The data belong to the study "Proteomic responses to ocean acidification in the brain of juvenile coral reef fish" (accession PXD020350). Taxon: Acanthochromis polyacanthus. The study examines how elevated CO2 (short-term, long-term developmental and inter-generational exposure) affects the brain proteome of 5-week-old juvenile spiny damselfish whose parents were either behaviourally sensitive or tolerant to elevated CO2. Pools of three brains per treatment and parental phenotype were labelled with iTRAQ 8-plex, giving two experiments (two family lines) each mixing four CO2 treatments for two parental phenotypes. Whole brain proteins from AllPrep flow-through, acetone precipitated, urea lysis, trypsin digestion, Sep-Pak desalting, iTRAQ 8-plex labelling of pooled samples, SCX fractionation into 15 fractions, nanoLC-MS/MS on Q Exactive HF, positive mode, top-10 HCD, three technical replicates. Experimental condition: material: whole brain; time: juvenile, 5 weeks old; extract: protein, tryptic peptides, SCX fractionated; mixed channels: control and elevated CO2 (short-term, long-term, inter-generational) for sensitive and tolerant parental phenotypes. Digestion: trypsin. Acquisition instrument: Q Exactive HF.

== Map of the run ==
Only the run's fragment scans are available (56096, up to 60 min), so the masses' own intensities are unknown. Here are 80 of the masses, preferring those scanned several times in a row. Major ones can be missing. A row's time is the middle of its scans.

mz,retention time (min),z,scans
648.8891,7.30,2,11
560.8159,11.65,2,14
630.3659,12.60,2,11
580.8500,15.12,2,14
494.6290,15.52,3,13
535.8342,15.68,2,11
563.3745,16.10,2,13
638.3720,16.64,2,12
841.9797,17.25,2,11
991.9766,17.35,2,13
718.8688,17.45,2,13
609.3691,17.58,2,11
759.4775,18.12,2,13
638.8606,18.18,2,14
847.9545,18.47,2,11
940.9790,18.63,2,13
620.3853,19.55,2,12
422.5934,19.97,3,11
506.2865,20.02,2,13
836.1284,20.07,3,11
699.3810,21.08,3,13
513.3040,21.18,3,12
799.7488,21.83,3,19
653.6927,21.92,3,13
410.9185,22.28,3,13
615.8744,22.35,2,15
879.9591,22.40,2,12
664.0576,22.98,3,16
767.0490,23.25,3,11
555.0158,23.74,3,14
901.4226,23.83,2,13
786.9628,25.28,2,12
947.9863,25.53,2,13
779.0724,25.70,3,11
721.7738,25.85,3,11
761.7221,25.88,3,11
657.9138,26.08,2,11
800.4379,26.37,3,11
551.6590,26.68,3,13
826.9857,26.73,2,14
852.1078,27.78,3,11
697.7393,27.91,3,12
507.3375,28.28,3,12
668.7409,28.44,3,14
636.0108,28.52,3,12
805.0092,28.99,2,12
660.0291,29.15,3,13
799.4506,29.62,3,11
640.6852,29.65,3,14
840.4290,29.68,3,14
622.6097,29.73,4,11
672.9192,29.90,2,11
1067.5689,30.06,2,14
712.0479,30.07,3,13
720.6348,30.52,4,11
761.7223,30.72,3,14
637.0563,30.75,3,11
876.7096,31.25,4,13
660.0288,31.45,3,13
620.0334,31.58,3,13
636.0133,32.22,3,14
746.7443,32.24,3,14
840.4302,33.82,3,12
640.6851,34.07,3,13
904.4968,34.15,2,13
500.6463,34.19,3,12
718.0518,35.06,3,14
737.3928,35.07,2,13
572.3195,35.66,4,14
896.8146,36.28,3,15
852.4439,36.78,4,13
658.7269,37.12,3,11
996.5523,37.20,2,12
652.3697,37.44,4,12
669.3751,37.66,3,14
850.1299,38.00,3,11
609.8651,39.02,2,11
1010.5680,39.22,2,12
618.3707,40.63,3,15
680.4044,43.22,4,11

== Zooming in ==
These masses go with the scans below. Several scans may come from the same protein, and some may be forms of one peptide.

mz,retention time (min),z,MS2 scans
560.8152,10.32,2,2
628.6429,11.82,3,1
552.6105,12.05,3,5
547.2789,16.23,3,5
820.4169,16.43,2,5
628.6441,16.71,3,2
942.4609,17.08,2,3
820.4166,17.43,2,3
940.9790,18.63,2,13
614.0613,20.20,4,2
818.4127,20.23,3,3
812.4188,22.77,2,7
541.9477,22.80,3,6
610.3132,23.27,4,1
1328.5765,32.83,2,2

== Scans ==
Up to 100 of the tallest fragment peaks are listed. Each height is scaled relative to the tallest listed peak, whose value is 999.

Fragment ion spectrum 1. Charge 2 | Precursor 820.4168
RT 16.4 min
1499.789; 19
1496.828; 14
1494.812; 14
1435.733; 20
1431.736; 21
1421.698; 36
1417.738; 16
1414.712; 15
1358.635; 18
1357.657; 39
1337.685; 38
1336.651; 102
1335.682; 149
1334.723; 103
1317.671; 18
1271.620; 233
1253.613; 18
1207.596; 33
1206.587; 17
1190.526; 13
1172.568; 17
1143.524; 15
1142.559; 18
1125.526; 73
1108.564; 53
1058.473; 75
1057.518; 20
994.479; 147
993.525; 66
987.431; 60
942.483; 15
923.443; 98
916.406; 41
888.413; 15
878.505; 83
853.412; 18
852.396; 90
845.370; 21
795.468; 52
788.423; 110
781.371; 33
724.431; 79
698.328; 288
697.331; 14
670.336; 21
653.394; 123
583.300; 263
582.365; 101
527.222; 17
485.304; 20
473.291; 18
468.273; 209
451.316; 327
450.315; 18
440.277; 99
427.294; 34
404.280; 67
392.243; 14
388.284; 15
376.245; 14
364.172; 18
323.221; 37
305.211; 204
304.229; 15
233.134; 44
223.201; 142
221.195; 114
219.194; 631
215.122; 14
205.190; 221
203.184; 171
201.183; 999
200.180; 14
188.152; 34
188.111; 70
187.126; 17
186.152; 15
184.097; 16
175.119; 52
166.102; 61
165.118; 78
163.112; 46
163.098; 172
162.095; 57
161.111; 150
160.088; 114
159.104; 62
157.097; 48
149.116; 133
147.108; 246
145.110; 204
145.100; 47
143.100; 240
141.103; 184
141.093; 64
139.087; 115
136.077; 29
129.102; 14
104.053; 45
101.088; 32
Peptide: [iTRAQ8plex]-YDDM[Oxidation]AAAMK[iTRAQ8plex]
Confidence: 99%
Matched peaks:
- imm(M), 104.05
- imm(Y), 136.08
- intact tag, 305.21
- a1, 440.28
- y1, 451.32
- b1, 468.27
- y2, 582.37
- b2, 583.30
- y3, 653.39
- a3, 670.34
- b3, 698.33
- y4, 724.43
- y5, 795.47
- b4, 845.37
- y6-CH4SO, 878.51
- b5, 916.41
- b6-CH4SO, 923.44
- b6, 987.43
- y7-CH4SO, 993.53
- b7-CH4SO, 994.48
- y7, 1057.52
- b7, 1058.47
- y8-CH4SO, 1108.56
- y8, 1172.57

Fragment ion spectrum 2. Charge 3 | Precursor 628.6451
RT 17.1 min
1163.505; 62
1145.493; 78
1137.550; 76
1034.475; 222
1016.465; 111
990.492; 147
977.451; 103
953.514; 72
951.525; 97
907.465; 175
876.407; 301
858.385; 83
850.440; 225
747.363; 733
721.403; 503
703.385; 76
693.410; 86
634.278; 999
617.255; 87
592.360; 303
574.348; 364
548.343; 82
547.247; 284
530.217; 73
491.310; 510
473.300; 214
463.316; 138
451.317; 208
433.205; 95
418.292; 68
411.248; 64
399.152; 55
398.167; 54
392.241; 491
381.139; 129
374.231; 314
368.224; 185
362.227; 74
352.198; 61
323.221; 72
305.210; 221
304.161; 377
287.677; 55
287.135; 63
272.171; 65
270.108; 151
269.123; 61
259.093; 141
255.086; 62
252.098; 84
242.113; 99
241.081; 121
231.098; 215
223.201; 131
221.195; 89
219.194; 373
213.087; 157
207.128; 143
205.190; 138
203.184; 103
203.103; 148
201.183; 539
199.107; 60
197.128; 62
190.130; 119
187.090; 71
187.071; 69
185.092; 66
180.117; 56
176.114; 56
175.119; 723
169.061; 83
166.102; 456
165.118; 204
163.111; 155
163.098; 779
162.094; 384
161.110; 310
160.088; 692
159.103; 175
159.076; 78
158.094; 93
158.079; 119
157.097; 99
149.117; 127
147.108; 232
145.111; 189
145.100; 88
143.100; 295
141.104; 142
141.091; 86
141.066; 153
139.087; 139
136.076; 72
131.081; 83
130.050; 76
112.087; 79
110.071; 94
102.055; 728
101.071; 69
Peptide: [iTRAQ8plex]-SVTEQ[Deamidated]GTELSNEER
Confidence: 99%
Matched peaks:
- imm(E), 102.06
- imm(R-NH3), 112.09
- internal GT-CO, 131.08
- internal GT-H2O, 141.07
- y1-NH3, 158.09
- internal GT, 159.08
- y1, 175.12
- internal Q[Deamidated]G, 187.07
- internal TE-CO, 203.10
- internal TE-H2O, 213.09
- internal TE, 231.10
- internal EQ[Deamidated]-H2O, 241.08
- internal EQ[Deamidated], 259.09
- y2-NH3, 287.14
- y2, 304.16
- intact tag, 305.21
- b1, 392.24
- y3, 433.21
- a2, 463.32
- b2-H2O, 473.30
- b2, 491.31
- y4-NH3, 530.22
- y4, 547.25
- b3-H2O, 574.35
- b3, 592.36
- y5-NH3, 617.26
- y5, 634.28
- a4, 693.41
- b4-H2O, 703.39
- b4, 721.40
- y6, 747.36
- b5, 850.44
- y7-H2O, 858.39
- y7, 876.41
- b6, 907.47
- y8, 977.45
- b7-H2O, 990.49
- y9-H2O, 1016.47
- y9, 1034.48
- b8, 1137.55
- y10-H2O, 1145.49
- y10, 1163.51

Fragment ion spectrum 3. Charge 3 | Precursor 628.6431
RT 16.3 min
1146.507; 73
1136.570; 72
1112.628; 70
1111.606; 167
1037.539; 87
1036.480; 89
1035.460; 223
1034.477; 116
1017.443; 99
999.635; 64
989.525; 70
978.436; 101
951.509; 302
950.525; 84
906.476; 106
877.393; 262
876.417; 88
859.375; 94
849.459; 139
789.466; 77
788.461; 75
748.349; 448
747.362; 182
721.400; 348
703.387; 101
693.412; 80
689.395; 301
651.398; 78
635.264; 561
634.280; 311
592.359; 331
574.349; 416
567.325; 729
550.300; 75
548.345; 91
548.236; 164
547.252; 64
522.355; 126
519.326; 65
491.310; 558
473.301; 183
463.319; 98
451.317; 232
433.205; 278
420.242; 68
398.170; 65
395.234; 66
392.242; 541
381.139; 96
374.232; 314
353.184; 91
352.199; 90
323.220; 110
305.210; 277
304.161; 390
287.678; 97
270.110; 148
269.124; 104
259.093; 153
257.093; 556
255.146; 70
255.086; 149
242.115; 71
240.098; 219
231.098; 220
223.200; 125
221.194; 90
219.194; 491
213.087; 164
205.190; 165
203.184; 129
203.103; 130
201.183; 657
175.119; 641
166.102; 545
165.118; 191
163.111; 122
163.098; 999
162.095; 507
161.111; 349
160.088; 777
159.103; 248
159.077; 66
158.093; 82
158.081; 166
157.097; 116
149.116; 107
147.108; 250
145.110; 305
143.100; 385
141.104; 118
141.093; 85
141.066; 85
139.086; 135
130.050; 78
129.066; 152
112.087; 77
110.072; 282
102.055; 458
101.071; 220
The same precursor as scan 2. A modification may sit on another residue here, which would move the fragments between the two sites. Shared peaks include that scan's b1, b2, b3, b4, y1, y2 and y3.
Peptide: [iTRAQ8plex]-SVTEQGTELSN[Deamidated]EER
Confidence: 98%
Matched peaks:
- imm(Q), 101.07
- imm(E), 102.06
- imm(R-NH3), 112.09
- y1-NH3, 158.09
- y1, 175.12
- y2, 304.16
- intact tag, 305.21
- b1, 392.24
- y3, 433.21
- a2, 463.32
- b2-H2O, 473.30
- b2, 491.31
- y4, 548.24
- b3-H2O, 574.35
- b3, 592.36
- y5, 635.26
- a4, 693.41
- b4-H2O, 703.39
- b4, 721.40
- y6, 748.35
- b5, 849.46
- y7-H2O, 859.38
- y7, 877.39
- b6, 906.48
- y8, 978.44
- b7-H2O, 989.53
- y9-H2O, 1017.44
- y9, 1035.46
- b8, 1136.57
- y10-NH3, 1146.51

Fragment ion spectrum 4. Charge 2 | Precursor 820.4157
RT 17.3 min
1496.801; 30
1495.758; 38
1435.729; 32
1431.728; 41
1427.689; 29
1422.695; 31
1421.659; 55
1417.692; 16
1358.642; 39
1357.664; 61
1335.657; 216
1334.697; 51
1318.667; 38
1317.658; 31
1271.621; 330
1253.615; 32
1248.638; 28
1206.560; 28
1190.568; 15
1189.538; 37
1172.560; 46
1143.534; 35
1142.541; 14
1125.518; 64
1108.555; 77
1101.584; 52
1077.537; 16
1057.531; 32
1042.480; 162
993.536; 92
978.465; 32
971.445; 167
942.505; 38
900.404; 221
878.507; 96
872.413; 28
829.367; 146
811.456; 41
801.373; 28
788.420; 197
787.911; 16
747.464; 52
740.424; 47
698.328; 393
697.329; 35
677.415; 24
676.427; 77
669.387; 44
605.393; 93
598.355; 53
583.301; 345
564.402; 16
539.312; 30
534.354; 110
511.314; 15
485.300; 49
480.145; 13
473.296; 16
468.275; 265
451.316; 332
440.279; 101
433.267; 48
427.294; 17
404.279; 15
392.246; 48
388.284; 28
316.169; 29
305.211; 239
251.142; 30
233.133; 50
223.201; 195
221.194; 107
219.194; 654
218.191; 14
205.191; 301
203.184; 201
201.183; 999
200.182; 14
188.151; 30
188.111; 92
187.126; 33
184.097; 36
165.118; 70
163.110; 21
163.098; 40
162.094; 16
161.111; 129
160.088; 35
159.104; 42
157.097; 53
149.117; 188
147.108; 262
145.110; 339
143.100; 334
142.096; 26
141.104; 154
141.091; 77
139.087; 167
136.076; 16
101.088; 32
The same precursor as scan 1. A modification may sit on another residue here, which would move the fragments between the two sites. Recurring here: scan 1's b1, b2, b3, y1, y7 and y8.
Peptide: [iTRAQ8plex]-YDDMAAAM[Oxidation]K[iTRAQ8plex]
Confidence: 99%
Matched peaks:
- imm(Y), 136.08
- intact tag, 305.21
- a1, 440.28
- y1, 451.32
- b1, 468.28
- y2-CH4SO, 534.35
- b2, 583.30
- y2, 598.36
- y3-CH4SO, 605.39
- y3, 669.39
- y4-CH4SO, 676.43
- b3, 698.33
- y4, 740.42
- y5-CH4SO, 747.46
- precursor-CH4SO²⁺, 788.42
- a4, 801.37
- y5, 811.46
- b4, 829.37
- a5, 872.41
- y6-CH4SO, 878.51
- b5, 900.40
- y6, 942.51
- b6, 971.45
- y7-CH4SO, 993.54
- b7, 1042.48
- y7, 1057.53
- y8-CH4SO, 1108.56
- b8-CH4SO, 1125.52
- y8, 1172.56

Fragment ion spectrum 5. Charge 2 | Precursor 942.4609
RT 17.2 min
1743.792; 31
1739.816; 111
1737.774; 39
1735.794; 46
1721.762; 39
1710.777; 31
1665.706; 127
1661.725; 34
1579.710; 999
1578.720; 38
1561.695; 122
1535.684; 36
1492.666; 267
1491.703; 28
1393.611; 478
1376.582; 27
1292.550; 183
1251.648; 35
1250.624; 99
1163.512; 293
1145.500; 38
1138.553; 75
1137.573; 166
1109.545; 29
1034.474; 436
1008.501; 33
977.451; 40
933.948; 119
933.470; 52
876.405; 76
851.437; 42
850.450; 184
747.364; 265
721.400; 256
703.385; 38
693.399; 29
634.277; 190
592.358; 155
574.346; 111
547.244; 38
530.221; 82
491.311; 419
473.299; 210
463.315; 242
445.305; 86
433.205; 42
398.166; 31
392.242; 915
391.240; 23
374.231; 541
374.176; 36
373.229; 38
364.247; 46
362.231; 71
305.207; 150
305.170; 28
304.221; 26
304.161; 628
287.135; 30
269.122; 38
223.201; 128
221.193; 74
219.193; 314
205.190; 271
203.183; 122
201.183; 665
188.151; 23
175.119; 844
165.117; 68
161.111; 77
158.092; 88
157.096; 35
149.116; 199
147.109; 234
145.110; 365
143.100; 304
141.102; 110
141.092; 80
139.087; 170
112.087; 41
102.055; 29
Same neutral mass as scan 3, at another charge. A modification may sit on another residue here, which would move the fragments between the two sites. The peaks in common include that scan's b1, b2, b3, b4, y1, y2 and y3.
Peptide: [iTRAQ8plex]-SVTEQ[Deamidated]GTELSNEER
Confidence: 99%
Matched peaks:
- imm(E), 102.06
- imm(R-NH3), 112.09
- y1-NH3, 158.09
- y1, 175.12
- y2-NH3, 287.14
- y2, 304.16
- a1, 364.25
- b1, 392.24
- y3, 433.21
- a2, 463.32
- b2-H2O, 473.30
- b2, 491.31
- y4-NH3, 530.22
- y4, 547.24
- b3-H2O, 574.35
- b3, 592.36
- y5, 634.28
- b4-H2O, 703.39
- b4, 721.40
- y6, 747.36
- b5, 850.45
- y7, 876.41
- precursor-H2O²⁺, 933.47
- precursor-NH3²⁺, 933.95
- y8, 977.45
- b7, 1008.50
- y9, 1034.47
- b8, 1137.57
- y10-H2O, 1145.50
- y10, 1163.51
- b9, 1250.62
- y11, 1292.55
- y12-NH3, 1376.58
- y12, 1393.61
- y13, 1492.67

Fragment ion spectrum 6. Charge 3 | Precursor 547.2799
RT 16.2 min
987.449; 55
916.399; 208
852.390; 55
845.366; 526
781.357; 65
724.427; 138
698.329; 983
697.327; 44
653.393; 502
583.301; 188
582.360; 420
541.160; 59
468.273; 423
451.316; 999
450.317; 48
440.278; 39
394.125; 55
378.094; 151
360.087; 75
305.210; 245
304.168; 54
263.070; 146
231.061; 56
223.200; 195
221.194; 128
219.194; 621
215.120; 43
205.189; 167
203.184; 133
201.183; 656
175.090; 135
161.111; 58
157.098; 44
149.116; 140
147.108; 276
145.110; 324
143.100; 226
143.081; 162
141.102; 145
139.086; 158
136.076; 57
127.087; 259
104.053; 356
Same neutral mass as scan 4, at another charge. A modification may sit on another residue here, which would move the fragments between the two sites. The peaks in common include that scan's b1, b2, b3 and y1.
Peptide: [iTRAQ8plex]-YDDM[Oxidation]AAAMK[iTRAQ8plex]
Confidence: 99%
Matched peaks:
- imm(M), 104.05
- imm(Y), 136.08
- internal AA, 143.08
- internal DD, 231.06
- internal DM[Oxidation], 263.07
- intact tag, 305.21
- internal DDM[Oxidation], 378.09
- a1, 440.28
- y1, 451.32
- b1, 468.27
- y2, 582.36
- b2, 583.30
- y3, 653.39
- b3, 698.33
- y4, 724.43
- b4, 845.37
- b5, 916.40
- b6, 987.45

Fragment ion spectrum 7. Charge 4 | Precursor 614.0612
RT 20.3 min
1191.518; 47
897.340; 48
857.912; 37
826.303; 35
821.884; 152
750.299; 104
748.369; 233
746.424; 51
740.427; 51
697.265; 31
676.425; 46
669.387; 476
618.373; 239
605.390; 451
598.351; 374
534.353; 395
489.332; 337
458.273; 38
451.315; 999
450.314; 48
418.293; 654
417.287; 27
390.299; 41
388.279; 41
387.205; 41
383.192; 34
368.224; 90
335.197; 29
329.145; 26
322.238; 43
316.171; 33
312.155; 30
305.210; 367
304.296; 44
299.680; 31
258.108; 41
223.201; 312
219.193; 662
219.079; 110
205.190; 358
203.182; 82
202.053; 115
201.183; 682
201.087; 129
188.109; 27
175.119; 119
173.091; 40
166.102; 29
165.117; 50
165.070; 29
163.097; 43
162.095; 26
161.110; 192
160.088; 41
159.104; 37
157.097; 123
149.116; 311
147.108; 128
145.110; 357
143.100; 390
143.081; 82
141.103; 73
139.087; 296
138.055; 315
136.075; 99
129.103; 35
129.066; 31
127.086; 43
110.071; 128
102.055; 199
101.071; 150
Relative to scan 4, this peptide measures about 813.40 Da heavier. Recurring here: that scan's y1, y2, y3 and y4.
Peptide: [iTRAQ8plex]-LAEQAERYDDM[Oxidation]AAAM[Oxidation]K[iTRAQ8plex]
Confidence: 99%
Matched peaks:
- imm(Q), 101.07
- imm(E), 102.06
- imm(Y), 136.08
- y2²⁺, 299.68
- intact tag, 305.21
- internal AEQ, 329.15
- y3²⁺, 335.20
- a1, 390.30
- b1, 418.29
- y1, 451.32
- b2, 489.33
- y2-CH4SO, 534.35
- y2, 598.35
- y3-CH4SO, 605.39
- b3, 618.37
- y3, 669.39
- y4-CH4SO, 676.43
- y4, 740.43
- b4, 746.42
- b10²⁺, 748.37
- b11²⁺, 821.88

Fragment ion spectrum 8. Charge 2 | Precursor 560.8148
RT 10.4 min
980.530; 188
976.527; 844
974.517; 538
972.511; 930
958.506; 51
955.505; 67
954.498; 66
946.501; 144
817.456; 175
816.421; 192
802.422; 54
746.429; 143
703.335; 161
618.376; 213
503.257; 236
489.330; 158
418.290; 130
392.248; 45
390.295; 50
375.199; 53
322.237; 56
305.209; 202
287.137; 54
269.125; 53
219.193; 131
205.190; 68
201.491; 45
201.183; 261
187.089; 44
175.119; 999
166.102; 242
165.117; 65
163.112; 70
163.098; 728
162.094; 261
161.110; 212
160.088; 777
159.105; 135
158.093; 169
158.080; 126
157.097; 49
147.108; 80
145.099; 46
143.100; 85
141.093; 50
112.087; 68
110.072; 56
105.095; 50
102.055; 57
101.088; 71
Compared with scan 7, this peptide measures about 1332.60 Da lighter. Recurring here: scan 7's b1, b2, b3 and b4.
Peptide: [iTRAQ8plex]-LAEQAER
Confidence: 99%
Matched peaks:
- imm(E), 102.06
- imm(R-NH3), 112.09
- y1-NH3, 158.09
- y1, 175.12
- y2-NH3, 287.14
- intact tag, 305.21
- y3, 375.20
- a1, 390.30
- b1, 418.29
- b2, 489.33
- y4, 503.26
- b3, 618.38
- y6, 703.34
- b4, 746.43
- b5, 817.46
- b6, 946.50

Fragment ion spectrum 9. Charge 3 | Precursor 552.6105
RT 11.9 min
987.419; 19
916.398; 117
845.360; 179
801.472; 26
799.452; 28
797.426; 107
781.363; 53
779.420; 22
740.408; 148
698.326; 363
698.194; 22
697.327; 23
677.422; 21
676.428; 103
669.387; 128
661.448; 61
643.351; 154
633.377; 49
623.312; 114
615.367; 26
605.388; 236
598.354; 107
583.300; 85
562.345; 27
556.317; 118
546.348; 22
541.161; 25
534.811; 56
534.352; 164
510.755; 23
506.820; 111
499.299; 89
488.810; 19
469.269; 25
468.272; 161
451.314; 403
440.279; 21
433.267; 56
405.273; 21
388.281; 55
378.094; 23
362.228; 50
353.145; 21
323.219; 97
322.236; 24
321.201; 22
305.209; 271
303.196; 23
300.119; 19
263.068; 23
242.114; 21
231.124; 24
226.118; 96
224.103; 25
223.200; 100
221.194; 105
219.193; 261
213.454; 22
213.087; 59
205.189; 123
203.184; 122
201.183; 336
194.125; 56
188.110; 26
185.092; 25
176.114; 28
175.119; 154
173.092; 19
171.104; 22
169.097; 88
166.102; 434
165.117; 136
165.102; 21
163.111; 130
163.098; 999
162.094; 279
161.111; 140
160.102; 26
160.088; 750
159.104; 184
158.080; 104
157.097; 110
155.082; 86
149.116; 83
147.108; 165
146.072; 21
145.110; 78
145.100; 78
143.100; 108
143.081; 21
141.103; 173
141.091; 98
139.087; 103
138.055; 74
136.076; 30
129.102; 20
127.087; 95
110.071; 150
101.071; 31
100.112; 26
Against scan 1, this peptide measures about 15.99 Da heavier. Shared peaks include that scan's b1, b2, b3, b4, b5 and y1. Shifted by that mass: scan 1's y2 to 598.35, y3 to 669.39.
Peptide: [iTRAQ8plex]-YDDM[Oxidation]AAAM[Oxidation]K[iTRAQ8plex]
Confidence: 90%
Matched peaks:
- imm(Y), 136.08
- intact tag, 305.21
- a1, 440.28
- y1, 451.31
- b1, 468.27
- y2-CH4SO, 534.35
- b2, 583.30
- y2, 598.35
- y3-CH4SO, 605.39
- y3, 669.39
- y4-CH4SO, 676.43
- b3, 698.33
- b4-CH4SO, 781.36
- b4, 845.36
- b5, 916.40

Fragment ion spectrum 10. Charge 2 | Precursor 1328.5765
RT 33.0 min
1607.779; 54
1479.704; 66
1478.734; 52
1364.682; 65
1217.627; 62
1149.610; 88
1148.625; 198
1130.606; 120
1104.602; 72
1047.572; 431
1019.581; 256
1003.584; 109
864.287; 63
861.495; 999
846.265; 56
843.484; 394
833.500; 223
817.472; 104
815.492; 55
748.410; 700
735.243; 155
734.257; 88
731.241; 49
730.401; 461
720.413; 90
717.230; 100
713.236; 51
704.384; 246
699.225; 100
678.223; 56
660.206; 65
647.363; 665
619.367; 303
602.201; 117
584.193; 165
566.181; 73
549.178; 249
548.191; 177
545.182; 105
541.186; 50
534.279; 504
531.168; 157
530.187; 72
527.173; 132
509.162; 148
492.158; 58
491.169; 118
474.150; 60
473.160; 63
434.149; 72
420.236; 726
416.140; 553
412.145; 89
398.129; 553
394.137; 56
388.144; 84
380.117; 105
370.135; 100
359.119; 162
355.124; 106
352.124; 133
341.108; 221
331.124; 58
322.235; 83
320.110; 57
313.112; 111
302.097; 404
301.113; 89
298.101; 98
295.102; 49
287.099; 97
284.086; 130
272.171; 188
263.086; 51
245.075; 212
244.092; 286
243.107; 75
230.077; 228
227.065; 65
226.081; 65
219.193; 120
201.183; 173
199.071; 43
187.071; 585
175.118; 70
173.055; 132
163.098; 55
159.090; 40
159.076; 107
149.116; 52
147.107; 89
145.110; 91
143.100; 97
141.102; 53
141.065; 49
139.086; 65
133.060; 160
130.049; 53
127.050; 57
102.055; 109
Peptide: [iTRAQ8plex]-DNLTLWTSENQ[Deamidated]ADEGEGGDGEN
Confidence: 50%
Next best: [iTRAQ8plex]-DNLTLWTSEN[Deamidated]QADEGEGGDGEN 40%
Matched peaks for the first candidate:
- imm(E), 102.06
- y1, 133.06
- internal AD-CO, 159.08
- imm(W), 159.09
- internal GD, 173.06
- internal AD, 187.07
- internal GGD, 230.08
- y2-H2O, 244.09
- y2-NH3, 245.08
- internal GGDG, 287.10
- y3-H2O, 301.11
- y3-NH3, 302.10
- internal SEN-H2O, 313.11
- internal SEN, 331.12
- internal EGGD, 359.12
- y4-H2O, 416.14
- b1, 420.24
- y4, 434.15
- y5-H2O, 473.16
- y5, 491.17
- y6-H2O, 530.19
- y6-NH3, 531.17
- b2, 534.28
- y6, 548.19
- a3, 619.37
- b3, 647.36
- y7-NH3, 660.21
- y8-NH3, 717.23
- a4, 720.41
- b4-H2O, 730.40
- y8, 734.26
- b4, 748.41
- a5, 833.50
- b5-H2O, 843.48
- y9-NH3, 846.27
- b5, 861.50
- a6, 1019.58
- b6, 1047.57
- b7-H2O, 1130.61
- b7, 1148.63
- b9, 1364.68
- b10, 1478.73
- b11, 1607.78

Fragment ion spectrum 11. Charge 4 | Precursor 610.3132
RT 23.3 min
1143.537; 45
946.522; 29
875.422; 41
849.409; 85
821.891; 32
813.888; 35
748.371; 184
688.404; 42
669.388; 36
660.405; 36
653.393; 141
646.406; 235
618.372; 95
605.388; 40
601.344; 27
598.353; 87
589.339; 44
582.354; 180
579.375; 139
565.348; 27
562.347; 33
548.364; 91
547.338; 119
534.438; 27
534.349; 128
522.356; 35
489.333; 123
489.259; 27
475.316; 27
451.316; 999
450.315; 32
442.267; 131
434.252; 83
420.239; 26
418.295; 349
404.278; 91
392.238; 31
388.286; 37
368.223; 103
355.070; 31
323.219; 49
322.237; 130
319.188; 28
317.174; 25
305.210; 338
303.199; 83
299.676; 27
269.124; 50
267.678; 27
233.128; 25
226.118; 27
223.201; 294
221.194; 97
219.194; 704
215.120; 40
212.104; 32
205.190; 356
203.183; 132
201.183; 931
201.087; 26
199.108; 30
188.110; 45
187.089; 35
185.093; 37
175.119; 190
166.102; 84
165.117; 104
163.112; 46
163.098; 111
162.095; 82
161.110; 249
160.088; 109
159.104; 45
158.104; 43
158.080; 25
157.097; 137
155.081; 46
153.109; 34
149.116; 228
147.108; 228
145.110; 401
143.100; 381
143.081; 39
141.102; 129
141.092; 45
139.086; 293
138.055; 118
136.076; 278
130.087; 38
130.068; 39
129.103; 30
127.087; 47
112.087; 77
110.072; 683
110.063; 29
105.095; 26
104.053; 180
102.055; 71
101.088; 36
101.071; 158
Peptide: [iTRAQ8plex]-LAEQAERYDDMAAAM[Oxidation]K[iTRAQ8plex] selected as M+1
Confidence: 75%
Next best: [iTRAQ8plex]-LAEQAERYDDM[Oxidation]AAAMK[iTRAQ8plex] selected as M+1 20%
Matched peaks for the first candidate:
- imm(Q), 101.07
- imm(E), 102.06
- imm(M), 104.05
- imm(R-NH3), 112.09
- imm(Y), 136.08
- y2-CH4SO²⁺, 267.68
- y2²⁺, 299.68
- intact tag, 305.21
- b1, 418.30
- y1, 451.32
- b2, 489.33
- y2, 598.35
- y3-CH4SO, 605.39
- b3, 618.37
- y3, 669.39
- b10²⁺, 748.37
- b11²⁺, 813.89
- b12²⁺, 849.41
- b6, 946.52

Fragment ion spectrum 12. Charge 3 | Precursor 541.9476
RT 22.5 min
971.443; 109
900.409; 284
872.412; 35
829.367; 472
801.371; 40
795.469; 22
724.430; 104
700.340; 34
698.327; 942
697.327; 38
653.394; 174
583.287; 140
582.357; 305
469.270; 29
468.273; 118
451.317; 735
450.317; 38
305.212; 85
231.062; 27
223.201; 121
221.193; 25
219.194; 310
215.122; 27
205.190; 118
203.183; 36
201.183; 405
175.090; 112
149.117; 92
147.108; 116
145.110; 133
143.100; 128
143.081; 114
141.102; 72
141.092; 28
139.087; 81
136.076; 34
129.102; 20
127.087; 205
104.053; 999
Relative to scan 4, this peptide measures about 16.00 Da lighter. Recurring here: scan 4's b1, b3, b4, b5, b6 and y1. Moved by the same mass: scan 4's y2 to 582.36, y3 to 653.39, y4 to 724.43, y5 to 795.47.
Peptide: [iTRAQ8plex]-YDDMAAAMK[iTRAQ8plex]
Confidence: 99%
Matched peaks:
- imm(M), 104.05
- imm(Y), 136.08
- internal AA, 143.08
- internal DD, 231.06
- intact tag, 305.21
- y1, 451.32
- b1, 468.27
- y2, 582.36
- y3, 653.39
- b3, 698.33
- y4, 724.43
- y5, 795.47
- a4, 801.37
- b4, 829.37
- a5, 872.41
- b5, 900.41
- b6, 971.44

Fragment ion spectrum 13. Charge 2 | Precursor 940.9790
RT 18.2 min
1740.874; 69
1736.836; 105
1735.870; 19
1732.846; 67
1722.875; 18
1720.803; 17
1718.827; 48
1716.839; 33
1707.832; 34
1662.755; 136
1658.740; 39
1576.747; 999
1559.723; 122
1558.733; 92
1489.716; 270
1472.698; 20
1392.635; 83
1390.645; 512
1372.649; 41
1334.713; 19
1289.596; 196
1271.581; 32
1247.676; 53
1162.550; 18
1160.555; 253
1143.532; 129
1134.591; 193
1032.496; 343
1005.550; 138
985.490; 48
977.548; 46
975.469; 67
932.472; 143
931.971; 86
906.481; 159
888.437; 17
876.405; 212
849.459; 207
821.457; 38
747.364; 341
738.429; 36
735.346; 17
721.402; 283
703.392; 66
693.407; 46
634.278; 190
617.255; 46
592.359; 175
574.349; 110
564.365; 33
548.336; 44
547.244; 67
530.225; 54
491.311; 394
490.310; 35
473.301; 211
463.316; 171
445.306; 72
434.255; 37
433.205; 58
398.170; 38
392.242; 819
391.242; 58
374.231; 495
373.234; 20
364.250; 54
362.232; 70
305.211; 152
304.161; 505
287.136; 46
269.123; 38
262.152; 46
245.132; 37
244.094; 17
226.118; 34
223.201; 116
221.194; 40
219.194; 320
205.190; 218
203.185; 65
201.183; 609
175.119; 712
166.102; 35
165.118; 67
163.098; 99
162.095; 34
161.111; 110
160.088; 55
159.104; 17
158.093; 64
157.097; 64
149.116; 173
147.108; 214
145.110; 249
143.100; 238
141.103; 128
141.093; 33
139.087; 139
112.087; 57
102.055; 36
Peptide: [iTRAQ8plex]-SVTEQGVELSNEER
Confidence: 99%
Matched peaks:
- imm(E), 102.06
- imm(R-NH3), 112.09
- internal GV, 157.10
- y1-NH3, 158.09
- y1, 175.12
- internal NE, 244.09
- y2-NH3, 287.14
- y2, 304.16
- intact tag, 305.21
- a1, 364.25
- b1, 392.24
- y3, 433.21
- a2, 463.32
- b2-H2O, 473.30
- b2, 491.31
- y4-NH3, 530.23
- y4, 547.24
- a3, 564.37
- b3-H2O, 574.35
- b3, 592.36
- y5-NH3, 617.26
- y5, 634.28
- a4, 693.41
- b4-H2O, 703.39
- b4, 721.40
- y6, 747.36
- b5, 849.46
- y7, 876.41
- b6, 906.48
- precursor-H2O²⁺, 931.97
- precursor-NH3²⁺, 932.47
- y8, 975.47
- b7, 1005.55
- y9, 1032.50
- b8, 1134.59
- y10-NH3, 1143.53
- y10, 1160.56
- b9, 1247.68
- y11-H2O, 1271.58
- y11, 1289.60
- b10, 1334.71
- y12, 1390.65
- y13-NH3, 1472.70
- y13, 1489.72

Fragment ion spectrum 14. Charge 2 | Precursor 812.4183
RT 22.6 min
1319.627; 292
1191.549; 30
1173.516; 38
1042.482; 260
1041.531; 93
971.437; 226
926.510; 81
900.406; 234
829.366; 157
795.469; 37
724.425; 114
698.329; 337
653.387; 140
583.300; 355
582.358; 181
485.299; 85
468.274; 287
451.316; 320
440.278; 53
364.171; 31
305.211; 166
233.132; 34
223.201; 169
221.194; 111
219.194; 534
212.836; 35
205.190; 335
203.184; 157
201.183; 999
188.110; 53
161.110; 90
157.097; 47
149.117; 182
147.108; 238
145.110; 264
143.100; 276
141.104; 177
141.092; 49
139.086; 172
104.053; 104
The same neutral mass as scan 12, in a different charge state and at about the same time. The peaks in common include scan 12's b4, b5, b6, y1, y2, y3, y4 and y5.
Peptide: [iTRAQ8plex]-YDDMAAAMK[iTRAQ8plex]
Confidence: 99%
Matched peaks:
- imm(M), 104.05
- intact tag, 305.21
- a1, 440.28
- y1, 451.32
- b1, 468.27
- y2, 582.36
- b2, 583.30
- y3, 653.39
- b3, 698.33
- y4, 724.43
- y5, 795.47
- b4, 829.37
- b5, 900.41
- y6, 926.51
- b6, 971.44
- y7, 1041.53
- b7, 1042.48
- b8, 1173.52

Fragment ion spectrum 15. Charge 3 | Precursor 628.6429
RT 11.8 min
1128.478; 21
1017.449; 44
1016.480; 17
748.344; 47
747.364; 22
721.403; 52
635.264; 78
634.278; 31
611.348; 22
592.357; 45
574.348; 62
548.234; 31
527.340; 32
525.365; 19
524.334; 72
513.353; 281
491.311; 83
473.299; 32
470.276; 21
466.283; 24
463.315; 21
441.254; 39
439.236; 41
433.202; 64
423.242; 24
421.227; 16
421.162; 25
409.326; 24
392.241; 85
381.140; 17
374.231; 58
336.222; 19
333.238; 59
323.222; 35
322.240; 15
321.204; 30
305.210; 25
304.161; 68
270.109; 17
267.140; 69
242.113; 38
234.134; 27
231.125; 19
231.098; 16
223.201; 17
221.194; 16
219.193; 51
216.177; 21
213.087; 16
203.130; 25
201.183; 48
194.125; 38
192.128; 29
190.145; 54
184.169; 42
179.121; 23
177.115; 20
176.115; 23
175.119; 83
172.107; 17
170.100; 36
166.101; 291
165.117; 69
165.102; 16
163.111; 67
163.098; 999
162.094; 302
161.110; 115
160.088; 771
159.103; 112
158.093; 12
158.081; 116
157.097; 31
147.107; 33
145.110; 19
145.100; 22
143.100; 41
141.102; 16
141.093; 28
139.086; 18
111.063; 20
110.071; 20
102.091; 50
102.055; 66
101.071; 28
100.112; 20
The same neutral mass as scan 5, in a different charge state, but 5 min earlier. A modification may sit on another residue here, which would move the fragments between the two sites. The peaks in common include scan 5's b1, b2, b3, b4, y1, y2 and y3.
Peptide: [iTRAQ8plex]-SVTEQGTELSN[Deamidated]EER
Confidence: 90%
Matched peaks:
- imm(Q), 101.07
- imm(E), 102.06
- y1-NH3, 158.09
- y1, 175.12
- y2, 304.16
- intact tag, 305.21
- b1, 392.24
- y3, 433.20
- a2, 463.32
- b2-H2O, 473.30
- b2, 491.31
- y4, 548.23
- b3-H2O, 574.35
- b3, 592.36
- y5, 635.26
- b4, 721.40
- y6, 748.34
- y9-H2O, 1017.45

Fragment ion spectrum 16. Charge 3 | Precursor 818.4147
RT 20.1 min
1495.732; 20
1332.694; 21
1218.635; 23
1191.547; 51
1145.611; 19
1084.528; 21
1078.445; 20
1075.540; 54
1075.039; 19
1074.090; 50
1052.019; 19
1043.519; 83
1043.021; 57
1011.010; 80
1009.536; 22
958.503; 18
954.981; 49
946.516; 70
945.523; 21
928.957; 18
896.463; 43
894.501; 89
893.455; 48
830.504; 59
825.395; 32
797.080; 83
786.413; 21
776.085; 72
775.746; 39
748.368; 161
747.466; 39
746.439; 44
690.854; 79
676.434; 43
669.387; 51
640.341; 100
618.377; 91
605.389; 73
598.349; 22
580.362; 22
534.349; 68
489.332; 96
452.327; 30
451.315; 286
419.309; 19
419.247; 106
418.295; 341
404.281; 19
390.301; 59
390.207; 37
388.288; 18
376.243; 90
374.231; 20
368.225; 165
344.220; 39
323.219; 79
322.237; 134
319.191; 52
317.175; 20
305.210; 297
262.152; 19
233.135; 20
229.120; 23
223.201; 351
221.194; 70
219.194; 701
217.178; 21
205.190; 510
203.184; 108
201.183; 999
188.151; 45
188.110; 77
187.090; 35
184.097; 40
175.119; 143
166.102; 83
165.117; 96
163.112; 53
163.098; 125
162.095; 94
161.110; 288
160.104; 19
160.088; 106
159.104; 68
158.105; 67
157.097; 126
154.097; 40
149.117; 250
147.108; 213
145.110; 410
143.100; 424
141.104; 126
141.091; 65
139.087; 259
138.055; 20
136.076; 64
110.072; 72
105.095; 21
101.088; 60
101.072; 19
Same neutral mass as scan 7, in a different charge state and at about the same time. Recurring here: that scan's b1, b2, b3, b4, b10²⁺, y1, y2 and y3.
Peptide: [iTRAQ8plex]-LAEQAERYDDM[Oxidation]AAAM[Oxidation]K[iTRAQ8plex]
Confidence: 90%
Matched peaks:
- imm(Q), 101.07
- imm(Y), 136.08
- intact tag, 305.21
- a1, 390.30
- b1, 418.30
- y1, 451.32
- b2, 489.33
- y2, 598.35
- y3-CH4SO, 605.39
- b3, 618.38
- y3, 669.39
- b9²⁺, 690.85
- b4, 746.44
- y5-CH4SO, 747.47
- b10²⁺, 748.37
- precursor-CH4SO³⁺, 797.08
- y6-CH4SO, 894.50
- b6, 946.52
- y6, 958.50
- b10, 1495.73

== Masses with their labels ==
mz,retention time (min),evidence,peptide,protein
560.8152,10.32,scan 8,[iTRAQ8plex]-LAEQAER,Tyrosine 3-monooxygenase/tryptophan 5-monooxygenase activation protein beta (A0A3Q1EX48)
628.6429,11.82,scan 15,[iTRAQ8plex]-SVTEQGTELSN[Deamidated]EER,a variant or close relative of Tyrosine 3-monooxygenase/tryptophan 5-monooxygenase activation protein beta (A0A3Q1EX48)
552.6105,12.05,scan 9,[iTRAQ8plex]-YDDM[Oxidation]AAAM[Oxidation]K[iTRAQ8plex],Tyrosine 3-monooxygenase/tryptophan 5-monooxygenase activation protein beta (A0A3Q1EX48)
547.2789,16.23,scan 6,[iTRAQ8plex]-YDDM[Oxidation]AAAMK[iTRAQ8plex],Tyrosine 3-monooxygenase/tryptophan 5-monooxygenase activation protein beta (A0A3Q1EX48)
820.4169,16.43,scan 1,[iTRAQ8plex]-YDDM[Oxidation]AAAMK[iTRAQ8plex],Tyrosine 3-monooxygenase/tryptophan 5-monooxygenase activation protein beta (A0A3Q1EX48)
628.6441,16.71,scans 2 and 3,[iTRAQ8plex]-SVTEQ[Deamidated]GTELSNEER,a variant or close relative of Tyrosine 3-monooxygenase/tryptophan 5-monooxygenase activation protein beta (A0A3Q1EX48)
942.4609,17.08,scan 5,[iTRAQ8plex]-SVTEQ[Deamidated]GTELSNEER,a variant or close relative of Tyrosine 3-monooxygenase/tryptophan 5-monooxygenase activation protein beta (A0A3Q1EX48)
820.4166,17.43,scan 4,[iTRAQ8plex]-YDDMAAAM[Oxidation]K[iTRAQ8plex],Tyrosine 3-monooxygenase/tryptophan 5-monooxygenase activation protein beta (A0A3Q1EX48)
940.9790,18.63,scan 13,[iTRAQ8plex]-SVTEQGVELSNEER,Tyrosine 3-monooxygenase/tryptophan 5-monooxygenase activation protein beta (A0A3Q1EX48)
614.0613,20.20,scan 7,[iTRAQ8plex]-LAEQAERYDDM[Oxidation]AAAM[Oxidation]K[iTRAQ8plex],Tyrosine 3-monooxygenase/tryptophan 5-monooxygenase activation protein beta (A0A3Q1EX48)
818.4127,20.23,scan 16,[iTRAQ8plex]-LAEQAERYDDM[Oxidation]AAAM[Oxidation]K[iTRAQ8plex],Tyrosine 3-monooxygenase/tryptophan 5-monooxygenase activation protein beta (A0A3Q1EX48)
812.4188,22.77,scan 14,[iTRAQ8plex]-YDDMAAAMK[iTRAQ8plex],Tyrosine 3-monooxygenase/tryptophan 5-monooxygenase activation protein beta (A0A3Q1EX48)
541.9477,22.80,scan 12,[iTRAQ8plex]-YDDMAAAMK[iTRAQ8plex],Tyrosine 3-monooxygenase/tryptophan 5-monooxygenase activation protein beta (A0A3Q1EX48)
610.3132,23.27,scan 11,[iTRAQ8plex]-LAEQAERYDDMAAAM[Oxidation]K[iTRAQ8plex] selected as M+1 (site uncertain),Tyrosine 3-monooxygenase/tryptophan 5-monooxygenase activation protein beta (A0A3Q1EX48)
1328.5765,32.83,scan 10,[iTRAQ8plex]-DNLTLWTSENQ[Deamidated]ADEGEGGDGEN (site uncertain),a variant or close relative of Tyrosine 3-monooxygenase/tryptophan 5-monooxygenase activation protein beta (A0A3Q1EX48)

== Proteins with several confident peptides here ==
- Scans 1, 2, 3, 4, 5, 6, 7, 8, 9, 10, 11, 12, 13, 14, 15 and 16: 6 peptides of Tyrosine 3-monooxygenase/tryptophan 5-monooxygenase activation protein beta (A0A3Q1EX48) or of its close relatives.